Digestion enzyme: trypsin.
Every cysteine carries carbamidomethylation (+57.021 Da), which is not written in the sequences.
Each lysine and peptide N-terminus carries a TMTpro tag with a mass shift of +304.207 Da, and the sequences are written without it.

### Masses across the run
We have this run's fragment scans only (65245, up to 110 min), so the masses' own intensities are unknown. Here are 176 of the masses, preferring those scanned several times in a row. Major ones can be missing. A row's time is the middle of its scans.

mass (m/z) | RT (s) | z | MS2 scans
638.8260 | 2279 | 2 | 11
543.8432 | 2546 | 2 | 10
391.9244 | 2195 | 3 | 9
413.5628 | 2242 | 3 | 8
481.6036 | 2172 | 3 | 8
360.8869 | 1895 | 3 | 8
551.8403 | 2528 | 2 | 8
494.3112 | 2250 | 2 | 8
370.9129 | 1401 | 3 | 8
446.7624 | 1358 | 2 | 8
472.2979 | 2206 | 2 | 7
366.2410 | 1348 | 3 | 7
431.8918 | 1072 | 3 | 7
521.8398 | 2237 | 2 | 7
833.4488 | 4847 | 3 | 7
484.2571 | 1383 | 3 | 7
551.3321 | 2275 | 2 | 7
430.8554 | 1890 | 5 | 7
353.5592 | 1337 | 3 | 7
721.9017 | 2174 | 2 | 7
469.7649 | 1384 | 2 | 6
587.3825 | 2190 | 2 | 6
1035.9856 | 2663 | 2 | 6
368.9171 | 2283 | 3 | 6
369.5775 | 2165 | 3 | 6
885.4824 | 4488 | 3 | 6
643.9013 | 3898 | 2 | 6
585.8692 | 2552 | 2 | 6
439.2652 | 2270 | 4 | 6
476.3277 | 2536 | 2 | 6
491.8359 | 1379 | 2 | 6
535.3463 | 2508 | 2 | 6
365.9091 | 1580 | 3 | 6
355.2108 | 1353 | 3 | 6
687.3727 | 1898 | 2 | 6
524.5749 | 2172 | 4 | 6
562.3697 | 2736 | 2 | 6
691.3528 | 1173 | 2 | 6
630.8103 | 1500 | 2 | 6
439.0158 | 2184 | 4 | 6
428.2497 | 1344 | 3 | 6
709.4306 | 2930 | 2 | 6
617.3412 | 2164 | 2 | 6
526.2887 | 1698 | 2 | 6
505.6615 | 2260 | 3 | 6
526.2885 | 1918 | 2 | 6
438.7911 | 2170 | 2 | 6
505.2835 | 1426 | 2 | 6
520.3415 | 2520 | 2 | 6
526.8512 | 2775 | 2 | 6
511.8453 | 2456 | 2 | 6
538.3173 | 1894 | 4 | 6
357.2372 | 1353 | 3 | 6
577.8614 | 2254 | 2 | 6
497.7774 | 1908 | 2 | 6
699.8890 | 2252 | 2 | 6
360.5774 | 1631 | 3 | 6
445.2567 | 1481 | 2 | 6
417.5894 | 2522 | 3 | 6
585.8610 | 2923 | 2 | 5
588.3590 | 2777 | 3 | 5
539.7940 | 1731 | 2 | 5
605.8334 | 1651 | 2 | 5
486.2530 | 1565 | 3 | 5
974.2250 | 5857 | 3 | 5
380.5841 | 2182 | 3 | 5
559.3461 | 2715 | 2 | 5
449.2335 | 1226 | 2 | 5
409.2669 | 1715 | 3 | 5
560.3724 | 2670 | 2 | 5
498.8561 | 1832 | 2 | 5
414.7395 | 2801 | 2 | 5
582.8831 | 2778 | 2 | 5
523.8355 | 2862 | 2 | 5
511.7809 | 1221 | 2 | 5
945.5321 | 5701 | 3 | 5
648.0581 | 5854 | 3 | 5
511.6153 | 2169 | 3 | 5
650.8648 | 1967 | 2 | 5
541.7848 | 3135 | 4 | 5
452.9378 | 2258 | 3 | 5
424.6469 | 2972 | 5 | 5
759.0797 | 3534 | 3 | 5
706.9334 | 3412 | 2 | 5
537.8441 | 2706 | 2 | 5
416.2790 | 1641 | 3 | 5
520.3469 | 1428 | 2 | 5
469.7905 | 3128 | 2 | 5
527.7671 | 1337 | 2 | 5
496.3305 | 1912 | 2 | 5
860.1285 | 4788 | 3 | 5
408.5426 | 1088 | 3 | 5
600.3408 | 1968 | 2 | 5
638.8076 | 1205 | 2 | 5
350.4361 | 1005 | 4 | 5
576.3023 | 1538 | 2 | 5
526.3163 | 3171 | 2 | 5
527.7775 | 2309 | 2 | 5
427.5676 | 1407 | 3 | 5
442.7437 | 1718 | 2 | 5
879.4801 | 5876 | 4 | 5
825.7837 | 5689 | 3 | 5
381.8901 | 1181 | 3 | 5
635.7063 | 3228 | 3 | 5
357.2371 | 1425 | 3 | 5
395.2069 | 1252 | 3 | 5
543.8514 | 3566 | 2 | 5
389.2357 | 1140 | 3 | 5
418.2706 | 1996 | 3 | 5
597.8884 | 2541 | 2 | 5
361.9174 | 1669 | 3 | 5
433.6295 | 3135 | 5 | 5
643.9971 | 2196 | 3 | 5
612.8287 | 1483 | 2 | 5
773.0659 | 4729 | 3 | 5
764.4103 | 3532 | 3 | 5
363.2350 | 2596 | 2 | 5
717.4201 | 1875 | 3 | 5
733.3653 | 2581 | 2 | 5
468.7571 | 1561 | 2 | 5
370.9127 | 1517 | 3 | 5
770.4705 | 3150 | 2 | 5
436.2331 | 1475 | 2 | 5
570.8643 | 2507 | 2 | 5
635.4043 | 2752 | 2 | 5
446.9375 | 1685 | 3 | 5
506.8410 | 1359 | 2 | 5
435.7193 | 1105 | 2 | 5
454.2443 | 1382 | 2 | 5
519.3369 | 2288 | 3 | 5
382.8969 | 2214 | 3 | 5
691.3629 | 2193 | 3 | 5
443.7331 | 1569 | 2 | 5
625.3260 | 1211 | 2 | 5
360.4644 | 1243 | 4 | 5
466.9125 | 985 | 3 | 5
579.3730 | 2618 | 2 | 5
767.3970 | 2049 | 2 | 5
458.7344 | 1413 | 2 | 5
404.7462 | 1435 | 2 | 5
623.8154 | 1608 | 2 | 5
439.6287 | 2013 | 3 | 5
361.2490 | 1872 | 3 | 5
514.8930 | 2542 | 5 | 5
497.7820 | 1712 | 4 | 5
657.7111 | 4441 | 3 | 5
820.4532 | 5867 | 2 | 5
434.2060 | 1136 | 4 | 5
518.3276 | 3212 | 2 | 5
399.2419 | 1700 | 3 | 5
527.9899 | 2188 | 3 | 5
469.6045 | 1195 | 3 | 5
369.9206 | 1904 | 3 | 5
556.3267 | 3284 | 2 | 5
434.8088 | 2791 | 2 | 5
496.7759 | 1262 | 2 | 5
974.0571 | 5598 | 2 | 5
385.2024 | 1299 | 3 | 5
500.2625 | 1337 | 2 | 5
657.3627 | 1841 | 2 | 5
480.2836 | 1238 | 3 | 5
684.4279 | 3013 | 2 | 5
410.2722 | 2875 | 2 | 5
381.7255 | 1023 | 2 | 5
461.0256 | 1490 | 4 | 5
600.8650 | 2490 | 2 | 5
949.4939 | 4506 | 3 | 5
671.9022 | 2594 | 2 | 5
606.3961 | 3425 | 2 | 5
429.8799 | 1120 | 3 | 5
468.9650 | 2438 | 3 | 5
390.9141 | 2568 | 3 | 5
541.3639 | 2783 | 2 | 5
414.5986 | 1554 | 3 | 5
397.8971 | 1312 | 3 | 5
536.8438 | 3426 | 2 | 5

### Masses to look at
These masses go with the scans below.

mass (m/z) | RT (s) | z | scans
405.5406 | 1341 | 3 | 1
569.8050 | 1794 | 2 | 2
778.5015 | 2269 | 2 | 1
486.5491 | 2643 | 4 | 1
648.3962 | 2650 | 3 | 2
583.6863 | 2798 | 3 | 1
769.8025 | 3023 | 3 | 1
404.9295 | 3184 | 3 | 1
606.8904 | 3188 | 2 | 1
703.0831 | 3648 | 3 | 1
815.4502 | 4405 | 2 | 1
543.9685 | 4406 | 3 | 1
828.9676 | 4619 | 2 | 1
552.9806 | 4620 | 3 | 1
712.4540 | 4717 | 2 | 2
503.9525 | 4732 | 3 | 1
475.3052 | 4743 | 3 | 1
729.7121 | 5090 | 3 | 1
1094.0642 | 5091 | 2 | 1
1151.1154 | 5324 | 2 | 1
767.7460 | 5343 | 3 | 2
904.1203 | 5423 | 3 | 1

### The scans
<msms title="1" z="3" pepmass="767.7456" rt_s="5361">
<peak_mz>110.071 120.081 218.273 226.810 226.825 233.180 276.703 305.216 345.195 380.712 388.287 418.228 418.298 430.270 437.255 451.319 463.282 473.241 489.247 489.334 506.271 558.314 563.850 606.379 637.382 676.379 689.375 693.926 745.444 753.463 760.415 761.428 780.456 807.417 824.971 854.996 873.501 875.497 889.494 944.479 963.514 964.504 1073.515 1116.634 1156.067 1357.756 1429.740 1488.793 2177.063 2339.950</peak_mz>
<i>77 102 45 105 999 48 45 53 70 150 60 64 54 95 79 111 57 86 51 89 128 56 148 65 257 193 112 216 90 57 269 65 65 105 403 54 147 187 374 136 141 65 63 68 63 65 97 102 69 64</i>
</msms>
Fragment ions:
y4	506.271
y6 +GL	676.379
y7 +M	807.417
y8 +H	944.479
y9 +E	1073.515
b2 +TG	463.282
b4 +PE	689.375
b5 +A	760.415
b6 +I	873.501
b10	1357.756
y4-NH3	489.247
immonium H	110.071
immonium F	120.081
cleaved tag	305.216
Call: TGPEAILELEHMGLPFSR
Probability correct: 99%

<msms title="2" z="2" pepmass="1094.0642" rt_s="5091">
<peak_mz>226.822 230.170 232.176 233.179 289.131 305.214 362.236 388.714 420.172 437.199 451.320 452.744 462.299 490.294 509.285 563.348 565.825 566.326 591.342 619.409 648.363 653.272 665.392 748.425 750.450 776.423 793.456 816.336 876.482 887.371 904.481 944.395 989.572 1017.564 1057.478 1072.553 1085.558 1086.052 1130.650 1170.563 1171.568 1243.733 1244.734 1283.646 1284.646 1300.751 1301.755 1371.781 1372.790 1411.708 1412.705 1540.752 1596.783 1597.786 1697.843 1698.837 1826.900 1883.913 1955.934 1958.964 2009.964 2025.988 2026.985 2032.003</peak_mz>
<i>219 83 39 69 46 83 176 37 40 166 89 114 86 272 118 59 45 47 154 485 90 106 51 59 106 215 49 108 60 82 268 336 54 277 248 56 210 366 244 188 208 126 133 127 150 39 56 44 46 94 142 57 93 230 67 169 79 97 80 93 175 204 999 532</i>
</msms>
Fragment ions:
y3 +MMR	437.199
y5 +SE	653.272
y6 +Y	816.336
y7 +A	887.371
y8 +G	944.395
y9 +L	1057.478
y10 +L	1170.563
y11 +L	1283.646
y12 +Q	1411.708
y14 +GQ	1596.783
y15 +T	1697.843
b1 +G	362.236
b2 +Q	490.294
b3 +T	591.342
b4 +G	648.363
b5 +Q	776.423
b6 +Q	904.481
b7 +L	1017.564
b8 +L	1130.650
b9 +L	1243.733
b10 +G	1300.751
b11 +A	1371.781
y2-NH3	289.131
y3-NH3	420.172
a2	462.299
a3	563.348
a5	748.425
a6	876.482
a7	989.572
parent-NH3++	1085.558
cleaved tag	305.214
parent-NH3++ M+1	1086.052
y10 M+1	1171.568
b9 M+1	1244.734
y11 M+1	1284.646
b10 M+1	1301.755
b11 M+1	1372.790
y12 M+1	1412.705
Call: GQTGQQLLLGAYSEMMR
Probability correct: 99%

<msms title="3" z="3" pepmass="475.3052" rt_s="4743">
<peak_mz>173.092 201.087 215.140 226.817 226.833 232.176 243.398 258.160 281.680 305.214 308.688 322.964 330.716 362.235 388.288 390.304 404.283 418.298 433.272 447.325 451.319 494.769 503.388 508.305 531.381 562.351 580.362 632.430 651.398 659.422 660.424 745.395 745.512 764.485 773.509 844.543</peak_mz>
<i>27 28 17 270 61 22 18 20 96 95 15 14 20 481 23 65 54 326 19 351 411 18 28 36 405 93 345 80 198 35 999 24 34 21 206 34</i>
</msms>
Fragment ions:
y1 +K	451.319
y2 +E	580.362
y3 +A	651.398
y4 +L	764.485
b1 +L	418.298
b2 +L	531.381
b3 +E	660.424
b4 +L	773.509
b5 +A	844.543
y2-H2O	562.351
y2-H2O++	281.680
a1	390.304
a2	503.388
a3	632.430
a4	745.512
int(AE-CO)	173.092
int(AE)	201.087
cleaved tag	305.214
Call: LLELAEK
Probability correct: 75%
Other possibilities: ILEIAEK [20%]
I/L variants: identical fragment masses.

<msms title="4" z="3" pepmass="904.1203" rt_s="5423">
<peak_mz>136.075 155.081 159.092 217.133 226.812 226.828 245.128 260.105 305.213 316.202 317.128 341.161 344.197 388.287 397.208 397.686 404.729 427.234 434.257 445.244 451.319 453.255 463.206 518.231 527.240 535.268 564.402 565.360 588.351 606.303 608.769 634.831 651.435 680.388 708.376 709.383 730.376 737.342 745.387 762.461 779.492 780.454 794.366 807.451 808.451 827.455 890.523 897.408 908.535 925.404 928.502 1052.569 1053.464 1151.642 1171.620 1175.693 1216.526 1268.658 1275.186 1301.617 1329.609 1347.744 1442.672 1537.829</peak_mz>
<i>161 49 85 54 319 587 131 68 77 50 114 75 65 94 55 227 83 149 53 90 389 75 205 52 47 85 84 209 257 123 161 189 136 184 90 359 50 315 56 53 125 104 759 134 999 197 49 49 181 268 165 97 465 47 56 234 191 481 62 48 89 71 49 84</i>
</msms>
Fragment ions:
y1 +K	451.319
y2 +N	565.360
y3 +D	680.388
y4 +F	827.455
y5 +T	928.502
y8 +PGW	1268.658
y8++	634.831
b2 +DD	535.268
b3 +A	606.303
b4 +M	737.342
b5 +G	794.366
b6 +M	925.404
b7 +Q	1053.464
b8 +Y	1216.526
b9 +L	1329.609
a6	897.408
a9	1301.617
int(PG)	155.081
int(MQ)	260.105
int(GMQ)	317.128
int(PGW)	341.161
immonium Y	136.075
immonium W	159.092
cleaved tag	305.213
Call: DDAMGMQYLIPGWTFDNK
Probability correct: 99%
Further peaks fit a co-eluting peptide: EGAFVPFVTLGDPGIEQSLK [z=3] - y2 564.402, y3 651.435, b4 709.383, y4 779.492, b5 808.451, y5 908.535, b7 1052.569, b8 1151.642, y8 1175.693, y10 1347.744

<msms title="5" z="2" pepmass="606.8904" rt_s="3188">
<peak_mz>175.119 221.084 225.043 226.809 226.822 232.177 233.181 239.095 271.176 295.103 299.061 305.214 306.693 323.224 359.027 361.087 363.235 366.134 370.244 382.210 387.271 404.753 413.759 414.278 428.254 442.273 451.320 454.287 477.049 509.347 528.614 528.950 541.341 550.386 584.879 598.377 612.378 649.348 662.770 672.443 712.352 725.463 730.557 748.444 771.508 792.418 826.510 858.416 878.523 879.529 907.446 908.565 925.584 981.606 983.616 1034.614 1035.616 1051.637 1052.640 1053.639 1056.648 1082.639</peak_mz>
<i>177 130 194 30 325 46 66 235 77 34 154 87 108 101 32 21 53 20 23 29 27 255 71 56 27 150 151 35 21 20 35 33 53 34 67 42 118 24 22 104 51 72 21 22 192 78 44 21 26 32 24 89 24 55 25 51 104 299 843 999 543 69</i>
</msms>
Fragment ions:
y1 +R	175.119
y3 +VL	387.271
y6 +AIT	672.443
y7 +V	771.508
b1 +H	442.273
b2 +V	541.341
b3 +A	612.378
b4 +I	725.463
b4++	363.235
b5 +T	826.510
b5++	413.759
b6 +V	925.584
y2-NH3	271.176
y3-NH3	370.244
b5-H2O++	404.753
b6-H2O++	454.287
a1	414.278
parent-NH3++	598.377
cleaved tag	305.214
Call: HVAITVLR
Probability correct: 65%
Other possibilities: HVALTVLR [35%]
I/L variants: identical fragment masses.

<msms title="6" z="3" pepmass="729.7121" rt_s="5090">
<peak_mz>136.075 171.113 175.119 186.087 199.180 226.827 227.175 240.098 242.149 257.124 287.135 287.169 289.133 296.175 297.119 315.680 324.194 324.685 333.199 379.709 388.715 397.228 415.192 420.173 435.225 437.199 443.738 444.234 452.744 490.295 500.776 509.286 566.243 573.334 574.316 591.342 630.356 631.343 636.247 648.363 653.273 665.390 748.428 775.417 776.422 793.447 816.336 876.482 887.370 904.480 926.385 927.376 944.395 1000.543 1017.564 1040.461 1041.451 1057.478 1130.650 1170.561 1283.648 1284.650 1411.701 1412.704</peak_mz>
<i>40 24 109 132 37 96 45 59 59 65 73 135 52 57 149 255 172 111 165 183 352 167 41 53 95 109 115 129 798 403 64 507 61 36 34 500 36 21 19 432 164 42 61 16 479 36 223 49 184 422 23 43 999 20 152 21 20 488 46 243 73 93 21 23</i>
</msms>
The same neutral mass as scan 2, in a different charge state and at about the same time. Shared peaks include that scan's y5, y6, y7, y8, y9, y10, y11 and y12.
Fragment ions:
y1 +R	175.119
y3 +MM	437.199
y4 +E	566.243
y5 +S	653.273
y6 +Y	816.336
y7 +A	887.370
y8 +G	944.395
y9 +L	1057.478
y10 +L	1170.561
y11 +L	1283.648
y12 +Q	1411.701
b2 +GQ	490.295
b3 +T	591.342
b4 +G	648.363
b5 +Q	776.422
b6 +Q	904.480
b7 +L	1017.564
b8 +L	1130.650
y2-NH3	289.133
y3-NH3	420.173
y5-NH3	636.247
y8-H2O	926.385
y8-NH3	927.376
y9-NH3	1040.461
b3-H2O	573.334
b3-NH3	574.316
b4-H2O	630.356
b7-NH3	1000.543
a5	748.428
a6	876.482
int(LG)	171.113
int(GQ)	186.087
int(LL-CO)	199.180
int(LL)	227.175
int(QL)	242.149
int(QQ)	257.124
int(QTG)	287.135
int(QTGQ)	415.192
immonium Y	136.075
y11 M+1	1284.650
y12 M+1	1412.704
Call: GQTGQQLLLGAYSEMMR
Probability correct: 99%

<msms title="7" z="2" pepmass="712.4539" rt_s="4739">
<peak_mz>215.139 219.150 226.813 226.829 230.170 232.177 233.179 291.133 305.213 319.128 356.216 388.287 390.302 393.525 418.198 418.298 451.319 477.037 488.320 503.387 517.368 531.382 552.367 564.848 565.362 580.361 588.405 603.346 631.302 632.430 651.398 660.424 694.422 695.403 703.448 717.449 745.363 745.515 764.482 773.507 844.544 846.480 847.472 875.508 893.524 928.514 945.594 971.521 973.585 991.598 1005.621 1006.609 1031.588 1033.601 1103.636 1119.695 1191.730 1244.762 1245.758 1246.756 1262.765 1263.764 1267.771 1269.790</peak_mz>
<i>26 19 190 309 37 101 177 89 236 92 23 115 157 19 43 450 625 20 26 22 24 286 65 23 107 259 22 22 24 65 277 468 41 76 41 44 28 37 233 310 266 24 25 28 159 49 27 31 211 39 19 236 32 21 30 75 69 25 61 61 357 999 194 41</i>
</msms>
Fragment ions:
y1 +K	451.319
y2 +E	580.361
y3 +A	651.398
y4 +L	764.482
y5 +E	893.524
y6 +L	1006.609
b1 +L	418.298
b2 +L	531.382
b3 +E	660.424
b4 +L	773.507
b5 +A	844.544
b6 +E	973.585
y5-H2O	875.508
a1	390.302
a2	503.387
a3	632.430
a4	745.515
a6	945.594
parent-H2O++	703.448
int(LEL)	356.216
cleaved tag	305.213
Call: LLELAEK
Probability correct: 75%
Other possibilities: ILEIAEK [20%]
I/L variants: identical fragment masses.

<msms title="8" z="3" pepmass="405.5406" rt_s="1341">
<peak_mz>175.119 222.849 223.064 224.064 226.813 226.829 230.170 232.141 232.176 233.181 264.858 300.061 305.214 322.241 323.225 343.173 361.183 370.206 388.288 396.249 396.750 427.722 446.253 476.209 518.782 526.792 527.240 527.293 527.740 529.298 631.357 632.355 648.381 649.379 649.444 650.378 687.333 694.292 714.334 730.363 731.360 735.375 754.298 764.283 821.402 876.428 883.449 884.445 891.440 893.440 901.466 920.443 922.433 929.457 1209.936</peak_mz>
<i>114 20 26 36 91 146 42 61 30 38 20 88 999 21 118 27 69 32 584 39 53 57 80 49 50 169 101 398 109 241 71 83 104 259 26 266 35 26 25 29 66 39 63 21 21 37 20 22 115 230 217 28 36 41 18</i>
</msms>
Fragment ions:
y1 +R	175.119
y2 +G	232.141
y3 +E	361.183
y4 +D	476.209
y6 +YD	754.298
b3++ +RYD	370.206
b4++ +D	427.722
y3-H2O	343.173
cleaved tag	305.214
Call: RYDDEGR
Probability correct: 90%

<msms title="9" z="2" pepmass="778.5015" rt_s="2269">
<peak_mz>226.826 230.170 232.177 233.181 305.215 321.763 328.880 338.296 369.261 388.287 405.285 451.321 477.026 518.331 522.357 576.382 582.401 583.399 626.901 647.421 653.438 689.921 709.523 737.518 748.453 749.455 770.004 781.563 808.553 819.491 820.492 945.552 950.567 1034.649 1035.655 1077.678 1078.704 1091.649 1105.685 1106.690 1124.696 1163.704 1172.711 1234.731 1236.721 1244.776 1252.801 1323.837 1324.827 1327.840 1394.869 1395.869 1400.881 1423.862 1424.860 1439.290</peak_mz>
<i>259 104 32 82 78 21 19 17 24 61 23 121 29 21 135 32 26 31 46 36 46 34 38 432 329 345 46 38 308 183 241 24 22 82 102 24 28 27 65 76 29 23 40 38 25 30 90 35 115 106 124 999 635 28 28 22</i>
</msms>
Fragment ions: none
Call: unassigned

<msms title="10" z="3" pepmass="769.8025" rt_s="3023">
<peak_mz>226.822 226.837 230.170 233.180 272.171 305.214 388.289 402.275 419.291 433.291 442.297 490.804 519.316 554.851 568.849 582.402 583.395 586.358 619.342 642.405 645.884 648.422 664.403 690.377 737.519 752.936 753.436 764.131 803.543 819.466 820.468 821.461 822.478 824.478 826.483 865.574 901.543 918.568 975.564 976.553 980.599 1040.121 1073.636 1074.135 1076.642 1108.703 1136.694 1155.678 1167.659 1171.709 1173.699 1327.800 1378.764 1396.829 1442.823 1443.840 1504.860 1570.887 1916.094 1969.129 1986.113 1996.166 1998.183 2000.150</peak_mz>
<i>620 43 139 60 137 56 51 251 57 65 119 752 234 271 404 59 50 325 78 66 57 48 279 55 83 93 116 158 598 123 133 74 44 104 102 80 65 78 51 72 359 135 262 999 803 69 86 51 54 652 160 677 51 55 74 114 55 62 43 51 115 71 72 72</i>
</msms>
Fragment ions:
y2 +PR	272.171
y4 +VK	803.543
y4++	402.275
y5 +D	918.568
y8 +PGV	1171.709
y8++	586.358
y10 +GV	1327.800
y10++	664.403
y11 +N[Deamidated]	1442.823
y12 +Q	1570.887
b1 +K	737.519
b2 +Q	865.574
b2++	433.291
b3 +N[Deamidated]	980.599
b3++	490.804
b4++ +G	519.316
b5 +V	1136.694
b5++	568.849
b7++ +PG	645.884
b9 +VD	1504.860
b9++	752.936
y5-NH3	901.543
a5	1108.703
parent-NH3+++	764.131
cleaved tag	305.214
b9++ M+1	753.436
Call: KQN[Deamidated]GVPGVDVKPR
Probability correct: 99%

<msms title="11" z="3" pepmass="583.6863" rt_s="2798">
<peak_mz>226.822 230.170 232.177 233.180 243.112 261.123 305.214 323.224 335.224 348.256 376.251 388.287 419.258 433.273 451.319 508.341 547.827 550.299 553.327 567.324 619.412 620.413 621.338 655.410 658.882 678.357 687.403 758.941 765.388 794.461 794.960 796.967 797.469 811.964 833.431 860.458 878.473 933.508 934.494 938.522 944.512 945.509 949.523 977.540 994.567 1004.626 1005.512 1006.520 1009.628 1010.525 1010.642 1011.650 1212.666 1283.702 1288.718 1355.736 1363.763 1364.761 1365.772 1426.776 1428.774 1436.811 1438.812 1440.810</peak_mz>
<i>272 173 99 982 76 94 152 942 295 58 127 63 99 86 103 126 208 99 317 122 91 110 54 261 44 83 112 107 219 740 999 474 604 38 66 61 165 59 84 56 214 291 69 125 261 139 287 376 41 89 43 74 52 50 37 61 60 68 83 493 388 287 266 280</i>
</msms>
Fragment ions:
y1 +K	451.319
y2 +G	508.341
y3 +F	655.410
y7++	687.403
b1 +A	376.251
b2 +G	433.273
b5++ +NKD	547.827
a1	348.256
cleaved tag	305.214
Call: AGNKDFGK
Probability correct: 90%

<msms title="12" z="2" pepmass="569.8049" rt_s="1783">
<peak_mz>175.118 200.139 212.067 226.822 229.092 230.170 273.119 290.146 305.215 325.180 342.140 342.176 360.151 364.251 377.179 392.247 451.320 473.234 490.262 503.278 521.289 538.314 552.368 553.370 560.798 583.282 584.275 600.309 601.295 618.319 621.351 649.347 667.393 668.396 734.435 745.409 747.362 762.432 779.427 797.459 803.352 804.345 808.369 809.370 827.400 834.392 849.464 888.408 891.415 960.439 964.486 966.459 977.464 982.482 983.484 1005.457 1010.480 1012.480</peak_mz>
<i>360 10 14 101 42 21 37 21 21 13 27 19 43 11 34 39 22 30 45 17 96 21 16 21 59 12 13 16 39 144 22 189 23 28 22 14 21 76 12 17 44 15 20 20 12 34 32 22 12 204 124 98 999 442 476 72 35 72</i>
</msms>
Fragment ions:
y1 +R	175.118
y2 +D	290.146
y3 +S	377.179
y4 +L	490.262
y5 +Q	618.319
y6 +E	747.362
b1 +S	392.247
b2 +E	521.289
b3 +Q	649.347
b4 +L	762.432
b5 +S	849.464
b6 +D	964.486
y2-NH3	273.119
y3-NH3	360.151
y4-NH3	473.234
y5-H2O	600.309
y5-NH3	601.295
b2-H2O	503.278
b4-NH3	745.409
a1	364.251
a3	621.351
a4	734.435
parent-H2O++	560.798
cleaved tag	305.215
Call: SEQLSDR
Probability correct: 99%

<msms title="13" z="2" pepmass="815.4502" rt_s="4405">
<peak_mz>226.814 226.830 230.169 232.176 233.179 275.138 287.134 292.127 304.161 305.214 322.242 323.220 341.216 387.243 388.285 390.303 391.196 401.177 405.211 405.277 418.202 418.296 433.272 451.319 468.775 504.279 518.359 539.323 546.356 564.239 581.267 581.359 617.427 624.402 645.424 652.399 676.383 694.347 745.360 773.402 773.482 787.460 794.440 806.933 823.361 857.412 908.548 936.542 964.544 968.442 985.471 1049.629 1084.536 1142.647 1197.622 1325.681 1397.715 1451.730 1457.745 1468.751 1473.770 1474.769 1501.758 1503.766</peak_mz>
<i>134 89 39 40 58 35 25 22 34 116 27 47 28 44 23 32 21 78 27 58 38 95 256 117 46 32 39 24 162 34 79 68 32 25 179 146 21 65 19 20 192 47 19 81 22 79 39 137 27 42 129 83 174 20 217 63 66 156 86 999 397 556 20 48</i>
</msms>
Fragment ions:
y2 +ER	304.161
y3 +N	418.202
y4 +Y	581.267
y5 +L	694.347
y6 +Y	857.412
y7 +Q	985.471
y8 +V	1084.536
y9 +L	1197.622
b1 +Q	433.272
b2 +L	546.356
b3 +V	645.424
b4 +Q	773.482
b5 +Y	936.542
b6 +L	1049.629
y2-NH3	287.134
y3-NH3	401.177
y4-NH3	564.239
y7-NH3	968.442
a1	405.277
a2	518.359
a3	617.427
a5	908.548
parent-NH3++	806.933
int(LVQ)	341.216
int(VQY)	391.196
int(QYL)	405.211
int(LVQY)	504.279
cleaved tag	305.214
Call: QLVQYLYNER
Probability correct: 99%

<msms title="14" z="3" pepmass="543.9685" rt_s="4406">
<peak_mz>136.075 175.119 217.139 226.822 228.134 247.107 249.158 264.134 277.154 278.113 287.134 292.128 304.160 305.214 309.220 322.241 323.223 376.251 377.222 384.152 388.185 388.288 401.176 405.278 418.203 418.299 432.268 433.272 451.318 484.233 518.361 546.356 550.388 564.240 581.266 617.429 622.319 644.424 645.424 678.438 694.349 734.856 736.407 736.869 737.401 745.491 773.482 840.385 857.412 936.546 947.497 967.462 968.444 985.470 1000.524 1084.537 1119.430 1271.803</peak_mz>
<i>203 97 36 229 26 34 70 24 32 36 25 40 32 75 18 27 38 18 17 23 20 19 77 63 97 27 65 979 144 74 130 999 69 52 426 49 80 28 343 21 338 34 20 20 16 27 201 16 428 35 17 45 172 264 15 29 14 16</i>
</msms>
The same neutral mass as scan 13, in a different charge state and at about the same time. Shared peaks include scan 13's b5, y2, y3, y4, y5, y6, y7 and y8.
Fragment ions:
y1 +R	175.119
y2 +E	304.160
y3 +N	418.203
y4 +Y	581.266
y5 +L	694.349
y6 +Y	857.412
y7 +Q	985.470
y8 +V	1084.537
b1 +Q	433.272
b2 +L	546.356
b3 +V	645.424
b4 +Q	773.482
b5 +Y	936.546
y2-NH3	287.134
y3-NH3	401.176
y4-NH3	564.240
y6-NH3	840.385
y7-H2O	967.462
y7-NH3	968.444
y7-H2O++	484.233
a1	405.278
a2	518.361
a3	617.429
a4	745.491
int(VQ)	228.134
int(YL-CO)	249.158
int(QY-CO)	264.134
int(YL)	277.154
int(YN)	278.113
int(QY)	292.128
immonium Y	136.075
cleaved tag	305.214
Call: QLVQYLYNER
Probability correct: 99%

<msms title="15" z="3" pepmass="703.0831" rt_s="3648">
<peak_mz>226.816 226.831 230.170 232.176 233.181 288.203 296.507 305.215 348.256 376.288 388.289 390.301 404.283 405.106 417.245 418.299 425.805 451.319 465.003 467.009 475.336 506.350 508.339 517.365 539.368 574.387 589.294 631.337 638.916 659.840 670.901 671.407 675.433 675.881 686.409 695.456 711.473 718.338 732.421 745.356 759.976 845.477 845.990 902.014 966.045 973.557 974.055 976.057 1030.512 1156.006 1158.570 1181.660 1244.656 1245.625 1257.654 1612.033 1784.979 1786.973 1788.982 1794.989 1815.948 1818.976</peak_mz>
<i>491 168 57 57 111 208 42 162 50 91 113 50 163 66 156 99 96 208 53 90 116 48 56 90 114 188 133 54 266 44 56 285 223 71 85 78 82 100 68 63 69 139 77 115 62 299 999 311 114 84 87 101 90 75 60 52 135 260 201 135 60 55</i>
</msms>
Fragment ions:
y2 +IR	288.203
y3 +E	417.245
y5 +GD	589.294
y6 +Q[Deamidated]	718.338
y9 +AQI	1030.512
y10 +Q	1158.570
y11 +V	1257.654
y12++ +K	845.477
b1 +L	418.299
b2++ +K	425.805
b3++ +V	475.336
b4++ +Q	539.368
b6++ +AQ	638.916
b7++ +I	695.456
b8++ +Q[Deamidated]	759.976
b11-NH3++	902.014
a1	390.301
cleaved tag	305.215
Call: LKVQAQIQ[Deamidated]GDEIR
Probability correct: 99%

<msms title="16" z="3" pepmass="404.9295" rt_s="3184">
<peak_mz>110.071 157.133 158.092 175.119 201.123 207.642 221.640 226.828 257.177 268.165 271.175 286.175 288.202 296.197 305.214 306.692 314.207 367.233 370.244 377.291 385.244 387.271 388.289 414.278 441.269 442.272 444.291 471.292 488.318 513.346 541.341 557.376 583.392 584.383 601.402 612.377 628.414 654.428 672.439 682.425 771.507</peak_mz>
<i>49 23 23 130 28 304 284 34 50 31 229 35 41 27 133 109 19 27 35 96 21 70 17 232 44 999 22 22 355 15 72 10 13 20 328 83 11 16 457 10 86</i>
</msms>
Fragment ions:
y1 +R	175.119
y2 +L	288.202
y3 +V	387.271
y4 +T	488.318
y5 +I	601.402
y6 +A	672.439
y7 +V	771.507
b1 +H	442.272
b1++	221.640
b2 +V	541.341
b2++	271.175
b3 +A	612.377
b3++	306.692
y1-NH3	158.092
y3-NH3	370.244
y4-NH3	471.292
y5-H2O	583.392
y6-H2O	654.428
a1	414.278
a2	513.346
a3	584.383
int(TV)	201.123
int(AIT-H2O)	268.165
int(AIT)	286.175
int(ITV-H2O)	296.197
int(ITV)	314.207
int(VAIT)	385.244
immonium H	110.071
cleaved tag	305.214
Call: HVAITVLR
Probability correct: 65%
Other possibilities: HVALTVLR [35%]
I/L variants: identical fragment masses.

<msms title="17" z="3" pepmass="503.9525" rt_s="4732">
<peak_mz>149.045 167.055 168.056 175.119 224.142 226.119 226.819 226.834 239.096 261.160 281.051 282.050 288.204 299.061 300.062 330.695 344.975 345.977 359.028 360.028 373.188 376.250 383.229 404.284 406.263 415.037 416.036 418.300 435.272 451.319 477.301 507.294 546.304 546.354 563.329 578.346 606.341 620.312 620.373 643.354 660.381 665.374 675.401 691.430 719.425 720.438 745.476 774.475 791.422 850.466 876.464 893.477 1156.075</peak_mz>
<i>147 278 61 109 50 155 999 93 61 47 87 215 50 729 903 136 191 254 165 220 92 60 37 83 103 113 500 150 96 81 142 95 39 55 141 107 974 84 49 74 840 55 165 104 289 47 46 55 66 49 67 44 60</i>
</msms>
Fragment ions:
y1 +R	175.119
y2 +L	288.204
y3 +F	435.272
y4 +Q	563.329
y5 +P	660.381
y5++	330.695
y6 +M	791.422
b1 +T	406.263
b2 +A	477.301
b3 +E	606.341
b4 +I	719.425
b5 +M	850.466
y4-NH3	546.304
y5-NH3	643.354
a3	578.346
a4	691.430
int(PQF)	373.188
Call: TAEIMPQFLR
Probability correct: 99%

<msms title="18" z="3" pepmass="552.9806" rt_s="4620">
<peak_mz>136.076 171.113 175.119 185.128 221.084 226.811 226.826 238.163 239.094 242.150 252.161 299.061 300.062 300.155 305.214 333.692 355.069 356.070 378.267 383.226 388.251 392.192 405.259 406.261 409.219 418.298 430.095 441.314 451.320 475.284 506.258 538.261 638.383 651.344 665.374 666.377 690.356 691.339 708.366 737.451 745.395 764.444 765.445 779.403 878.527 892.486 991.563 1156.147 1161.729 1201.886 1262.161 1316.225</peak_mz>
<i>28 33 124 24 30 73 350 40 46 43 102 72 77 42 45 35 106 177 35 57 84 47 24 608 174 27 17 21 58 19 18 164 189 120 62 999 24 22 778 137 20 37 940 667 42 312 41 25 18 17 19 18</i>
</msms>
Fragment ions:
y1 +R	175.119
y3 +YA	409.219
y4 +E	538.261
y5 +L	651.344
y6 +G	708.366
y7 +A	779.403
y8 +I	892.486
y9 +V	991.563
b1 +T	406.261
b3 +PY	666.377
b4 +V	765.445
b5 +I	878.527
y3-NH3	392.192
y6-H2O	690.356
y6-NH3	691.339
a1	378.267
a3	638.383
a4	737.451
int(GL)	171.113
int(IA)	185.128
int(IAG)	242.150
int(GLE)	300.155
immonium Y	136.076
cleaved tag	305.214
Call: TPYVIAGLEYAR
Probability correct: 99%

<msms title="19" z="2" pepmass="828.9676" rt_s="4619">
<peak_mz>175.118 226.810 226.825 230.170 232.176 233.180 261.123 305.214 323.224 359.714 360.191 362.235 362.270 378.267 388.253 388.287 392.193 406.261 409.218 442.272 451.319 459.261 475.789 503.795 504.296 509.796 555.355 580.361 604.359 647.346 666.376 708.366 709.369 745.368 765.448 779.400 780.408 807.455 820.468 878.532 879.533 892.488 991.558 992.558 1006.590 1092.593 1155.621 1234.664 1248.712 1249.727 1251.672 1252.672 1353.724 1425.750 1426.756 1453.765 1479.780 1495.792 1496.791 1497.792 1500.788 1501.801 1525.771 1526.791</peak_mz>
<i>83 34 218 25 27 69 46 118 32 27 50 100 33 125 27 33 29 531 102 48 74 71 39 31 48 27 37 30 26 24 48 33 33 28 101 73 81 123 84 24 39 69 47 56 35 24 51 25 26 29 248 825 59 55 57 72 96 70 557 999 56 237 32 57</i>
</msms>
The same neutral mass as scan 18, in a different charge state and at about the same time. The peaks in common include scan 18's b4, b5, y1, y3, y6, y7, y8 and y9.
Fragment ions:
y1 +R	175.118
y3 +YA	409.218
y6 +GLE	708.366
y7 +A	779.400
y8 +I	892.488
y9 +V	991.558
y11 +PY	1251.672
b1 +T	406.261
b3 +PY	666.376
b4 +V	765.448
b5 +I	878.532
b7 +AG	1006.590
b9 +LE	1248.712
y3-NH3	392.193
a1	378.267
int(PYV)	360.191
cleaved tag	305.214
y9 M+1	992.558
Call: TPYVIAGLEYAR
Probability correct: 99%

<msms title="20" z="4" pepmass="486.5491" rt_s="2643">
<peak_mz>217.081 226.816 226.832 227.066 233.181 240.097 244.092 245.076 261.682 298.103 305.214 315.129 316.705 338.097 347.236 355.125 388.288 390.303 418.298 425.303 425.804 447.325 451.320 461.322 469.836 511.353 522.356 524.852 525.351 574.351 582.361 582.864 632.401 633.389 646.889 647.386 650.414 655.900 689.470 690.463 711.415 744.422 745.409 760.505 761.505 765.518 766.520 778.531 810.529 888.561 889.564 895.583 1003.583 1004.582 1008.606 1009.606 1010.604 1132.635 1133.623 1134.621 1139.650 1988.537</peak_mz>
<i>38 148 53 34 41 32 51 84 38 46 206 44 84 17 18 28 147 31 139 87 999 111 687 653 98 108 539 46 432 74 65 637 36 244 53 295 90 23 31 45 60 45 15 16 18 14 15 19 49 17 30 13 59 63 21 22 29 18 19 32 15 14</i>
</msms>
Fragment ions:
y1 +K	451.320
y2 +A	522.356
y2++	261.682
y3 +Q	650.414
b1 +L	418.298
b2++ +K	425.804
b3++ +A	461.322
b4++ +Q	525.351
b5++ +D	582.864
b6++ +E	647.386
b7++ +Q	711.415
y3-H2O	632.401
y3-NH3	633.389
b5-NH3++	574.351
a1	390.303
int(DE-CO)	217.081
int(DE-H2O)	227.066
int(QD)	244.092
int(DE)	245.076
int(AQD)	315.129
cleaved tag	305.214
Call: LKAQDEQAK
Probability correct: 99%

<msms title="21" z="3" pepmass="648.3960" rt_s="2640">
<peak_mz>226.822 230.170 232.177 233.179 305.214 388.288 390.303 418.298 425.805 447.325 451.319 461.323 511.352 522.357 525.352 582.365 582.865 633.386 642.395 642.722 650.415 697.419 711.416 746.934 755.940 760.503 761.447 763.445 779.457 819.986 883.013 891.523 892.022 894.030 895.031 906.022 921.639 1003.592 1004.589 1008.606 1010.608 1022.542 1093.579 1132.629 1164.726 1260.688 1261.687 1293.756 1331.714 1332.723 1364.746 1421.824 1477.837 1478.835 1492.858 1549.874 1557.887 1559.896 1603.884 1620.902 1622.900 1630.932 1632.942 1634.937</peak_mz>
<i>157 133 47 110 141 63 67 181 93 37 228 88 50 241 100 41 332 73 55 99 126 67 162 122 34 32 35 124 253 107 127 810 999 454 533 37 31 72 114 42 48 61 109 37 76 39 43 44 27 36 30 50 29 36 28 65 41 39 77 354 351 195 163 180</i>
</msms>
Same neutral mass as scan 20, at another charge and at about the same time. Shared peaks include that scan's b2++, b3++, b4++, b5++, b7++, y1, y2 and y3.
Fragment ions:
y1 +K	451.319
y2 +A	522.357
y3 +Q	650.415
y4 +E	779.457
y6 +QD	1022.542
y7 +A	1093.579
y8++ +K	763.445
b1 +L	418.298
b2++ +K	425.805
b3 +A	921.639
b3++	461.323
b4++ +Q	525.352
b5 +D	1164.726
b5++	582.865
b6 +E	1293.756
b7 +Q	1421.824
b7++	711.416
b8 +A	1492.858
b8++	746.934
y3-NH3	633.386
y4-H2O	761.447
a1	390.303
parent-H2O+++	642.395
parent-NH3+++	642.722
cleaved tag	305.214
Call: LKAQDEQAK
Probability correct: 99%

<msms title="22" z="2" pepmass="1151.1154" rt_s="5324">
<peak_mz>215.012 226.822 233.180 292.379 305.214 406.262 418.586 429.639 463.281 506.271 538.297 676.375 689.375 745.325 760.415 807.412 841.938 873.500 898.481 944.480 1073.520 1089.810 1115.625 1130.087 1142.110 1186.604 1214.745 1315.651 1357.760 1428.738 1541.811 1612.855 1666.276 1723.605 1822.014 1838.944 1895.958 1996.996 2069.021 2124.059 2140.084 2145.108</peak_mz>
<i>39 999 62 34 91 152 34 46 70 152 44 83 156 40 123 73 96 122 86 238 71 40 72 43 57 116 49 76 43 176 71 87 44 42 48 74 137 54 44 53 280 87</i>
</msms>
Same neutral mass as scan 1, in a different charge state. The peaks in common include scan 1's b5, b6, b10, y4, y6, y7, y8 and y9.
Fragment ions:
y4	506.271
y6 +GL	676.375
y7 +M	807.412
y8 +H	944.480
y9 +E	1073.520
y10 +L	1186.604
y11 +E	1315.651
y12 +L	1428.738
y13 +I	1541.811
y14 +A	1612.855
y16 +PE	1838.944
y17 +G	1895.958
b1 +T	406.262
b2 +G	463.281
b4 +PE	689.375
b5 +A	760.415
b6 +I	873.500
b8 +LE	1115.625
b10 +LE	1357.760
b13++ +HMG	841.938
b14++ +L	898.481
parent-H2O++	1142.110
cleaved tag	305.214
Call: TGPEAILELEHMGLPFSR
Probability correct: 99%

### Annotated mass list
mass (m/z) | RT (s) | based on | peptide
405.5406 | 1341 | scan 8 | RYDDEGR
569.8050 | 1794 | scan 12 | SEQLSDR
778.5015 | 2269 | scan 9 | unknown
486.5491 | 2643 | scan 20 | LKAQDEQAK
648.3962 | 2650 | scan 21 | LKAQDEQAK
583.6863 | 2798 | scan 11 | AGNKDFGK
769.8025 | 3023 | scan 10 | KQN[Deamidated]GVPGVDVKPR
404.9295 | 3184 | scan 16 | HVAITVLR (I or L uncertain)
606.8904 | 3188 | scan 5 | HVAITVLR (I or L uncertain)
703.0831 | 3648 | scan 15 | LKVQAQIQ[Deamidated]GDEIR
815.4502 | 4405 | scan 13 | QLVQYLYNER
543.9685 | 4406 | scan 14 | QLVQYLYNER
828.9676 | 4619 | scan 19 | TPYVIAGLEYAR
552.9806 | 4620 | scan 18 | TPYVIAGLEYAR
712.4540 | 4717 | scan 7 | LLELAEK (I or L uncertain)
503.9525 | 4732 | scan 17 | TAEIMPQFLR
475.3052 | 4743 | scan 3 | LLELAEK (I or L uncertain)
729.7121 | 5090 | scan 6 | GQTGQQLLLGAYSEMMR
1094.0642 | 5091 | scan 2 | GQTGQQLLLGAYSEMMR
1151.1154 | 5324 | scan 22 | TGPEAILELEHMGLPFSR
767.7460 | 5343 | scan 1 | TGPEAILELEHMGLPFSR
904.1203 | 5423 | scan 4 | DDAMGMQYLIPGWTFDNK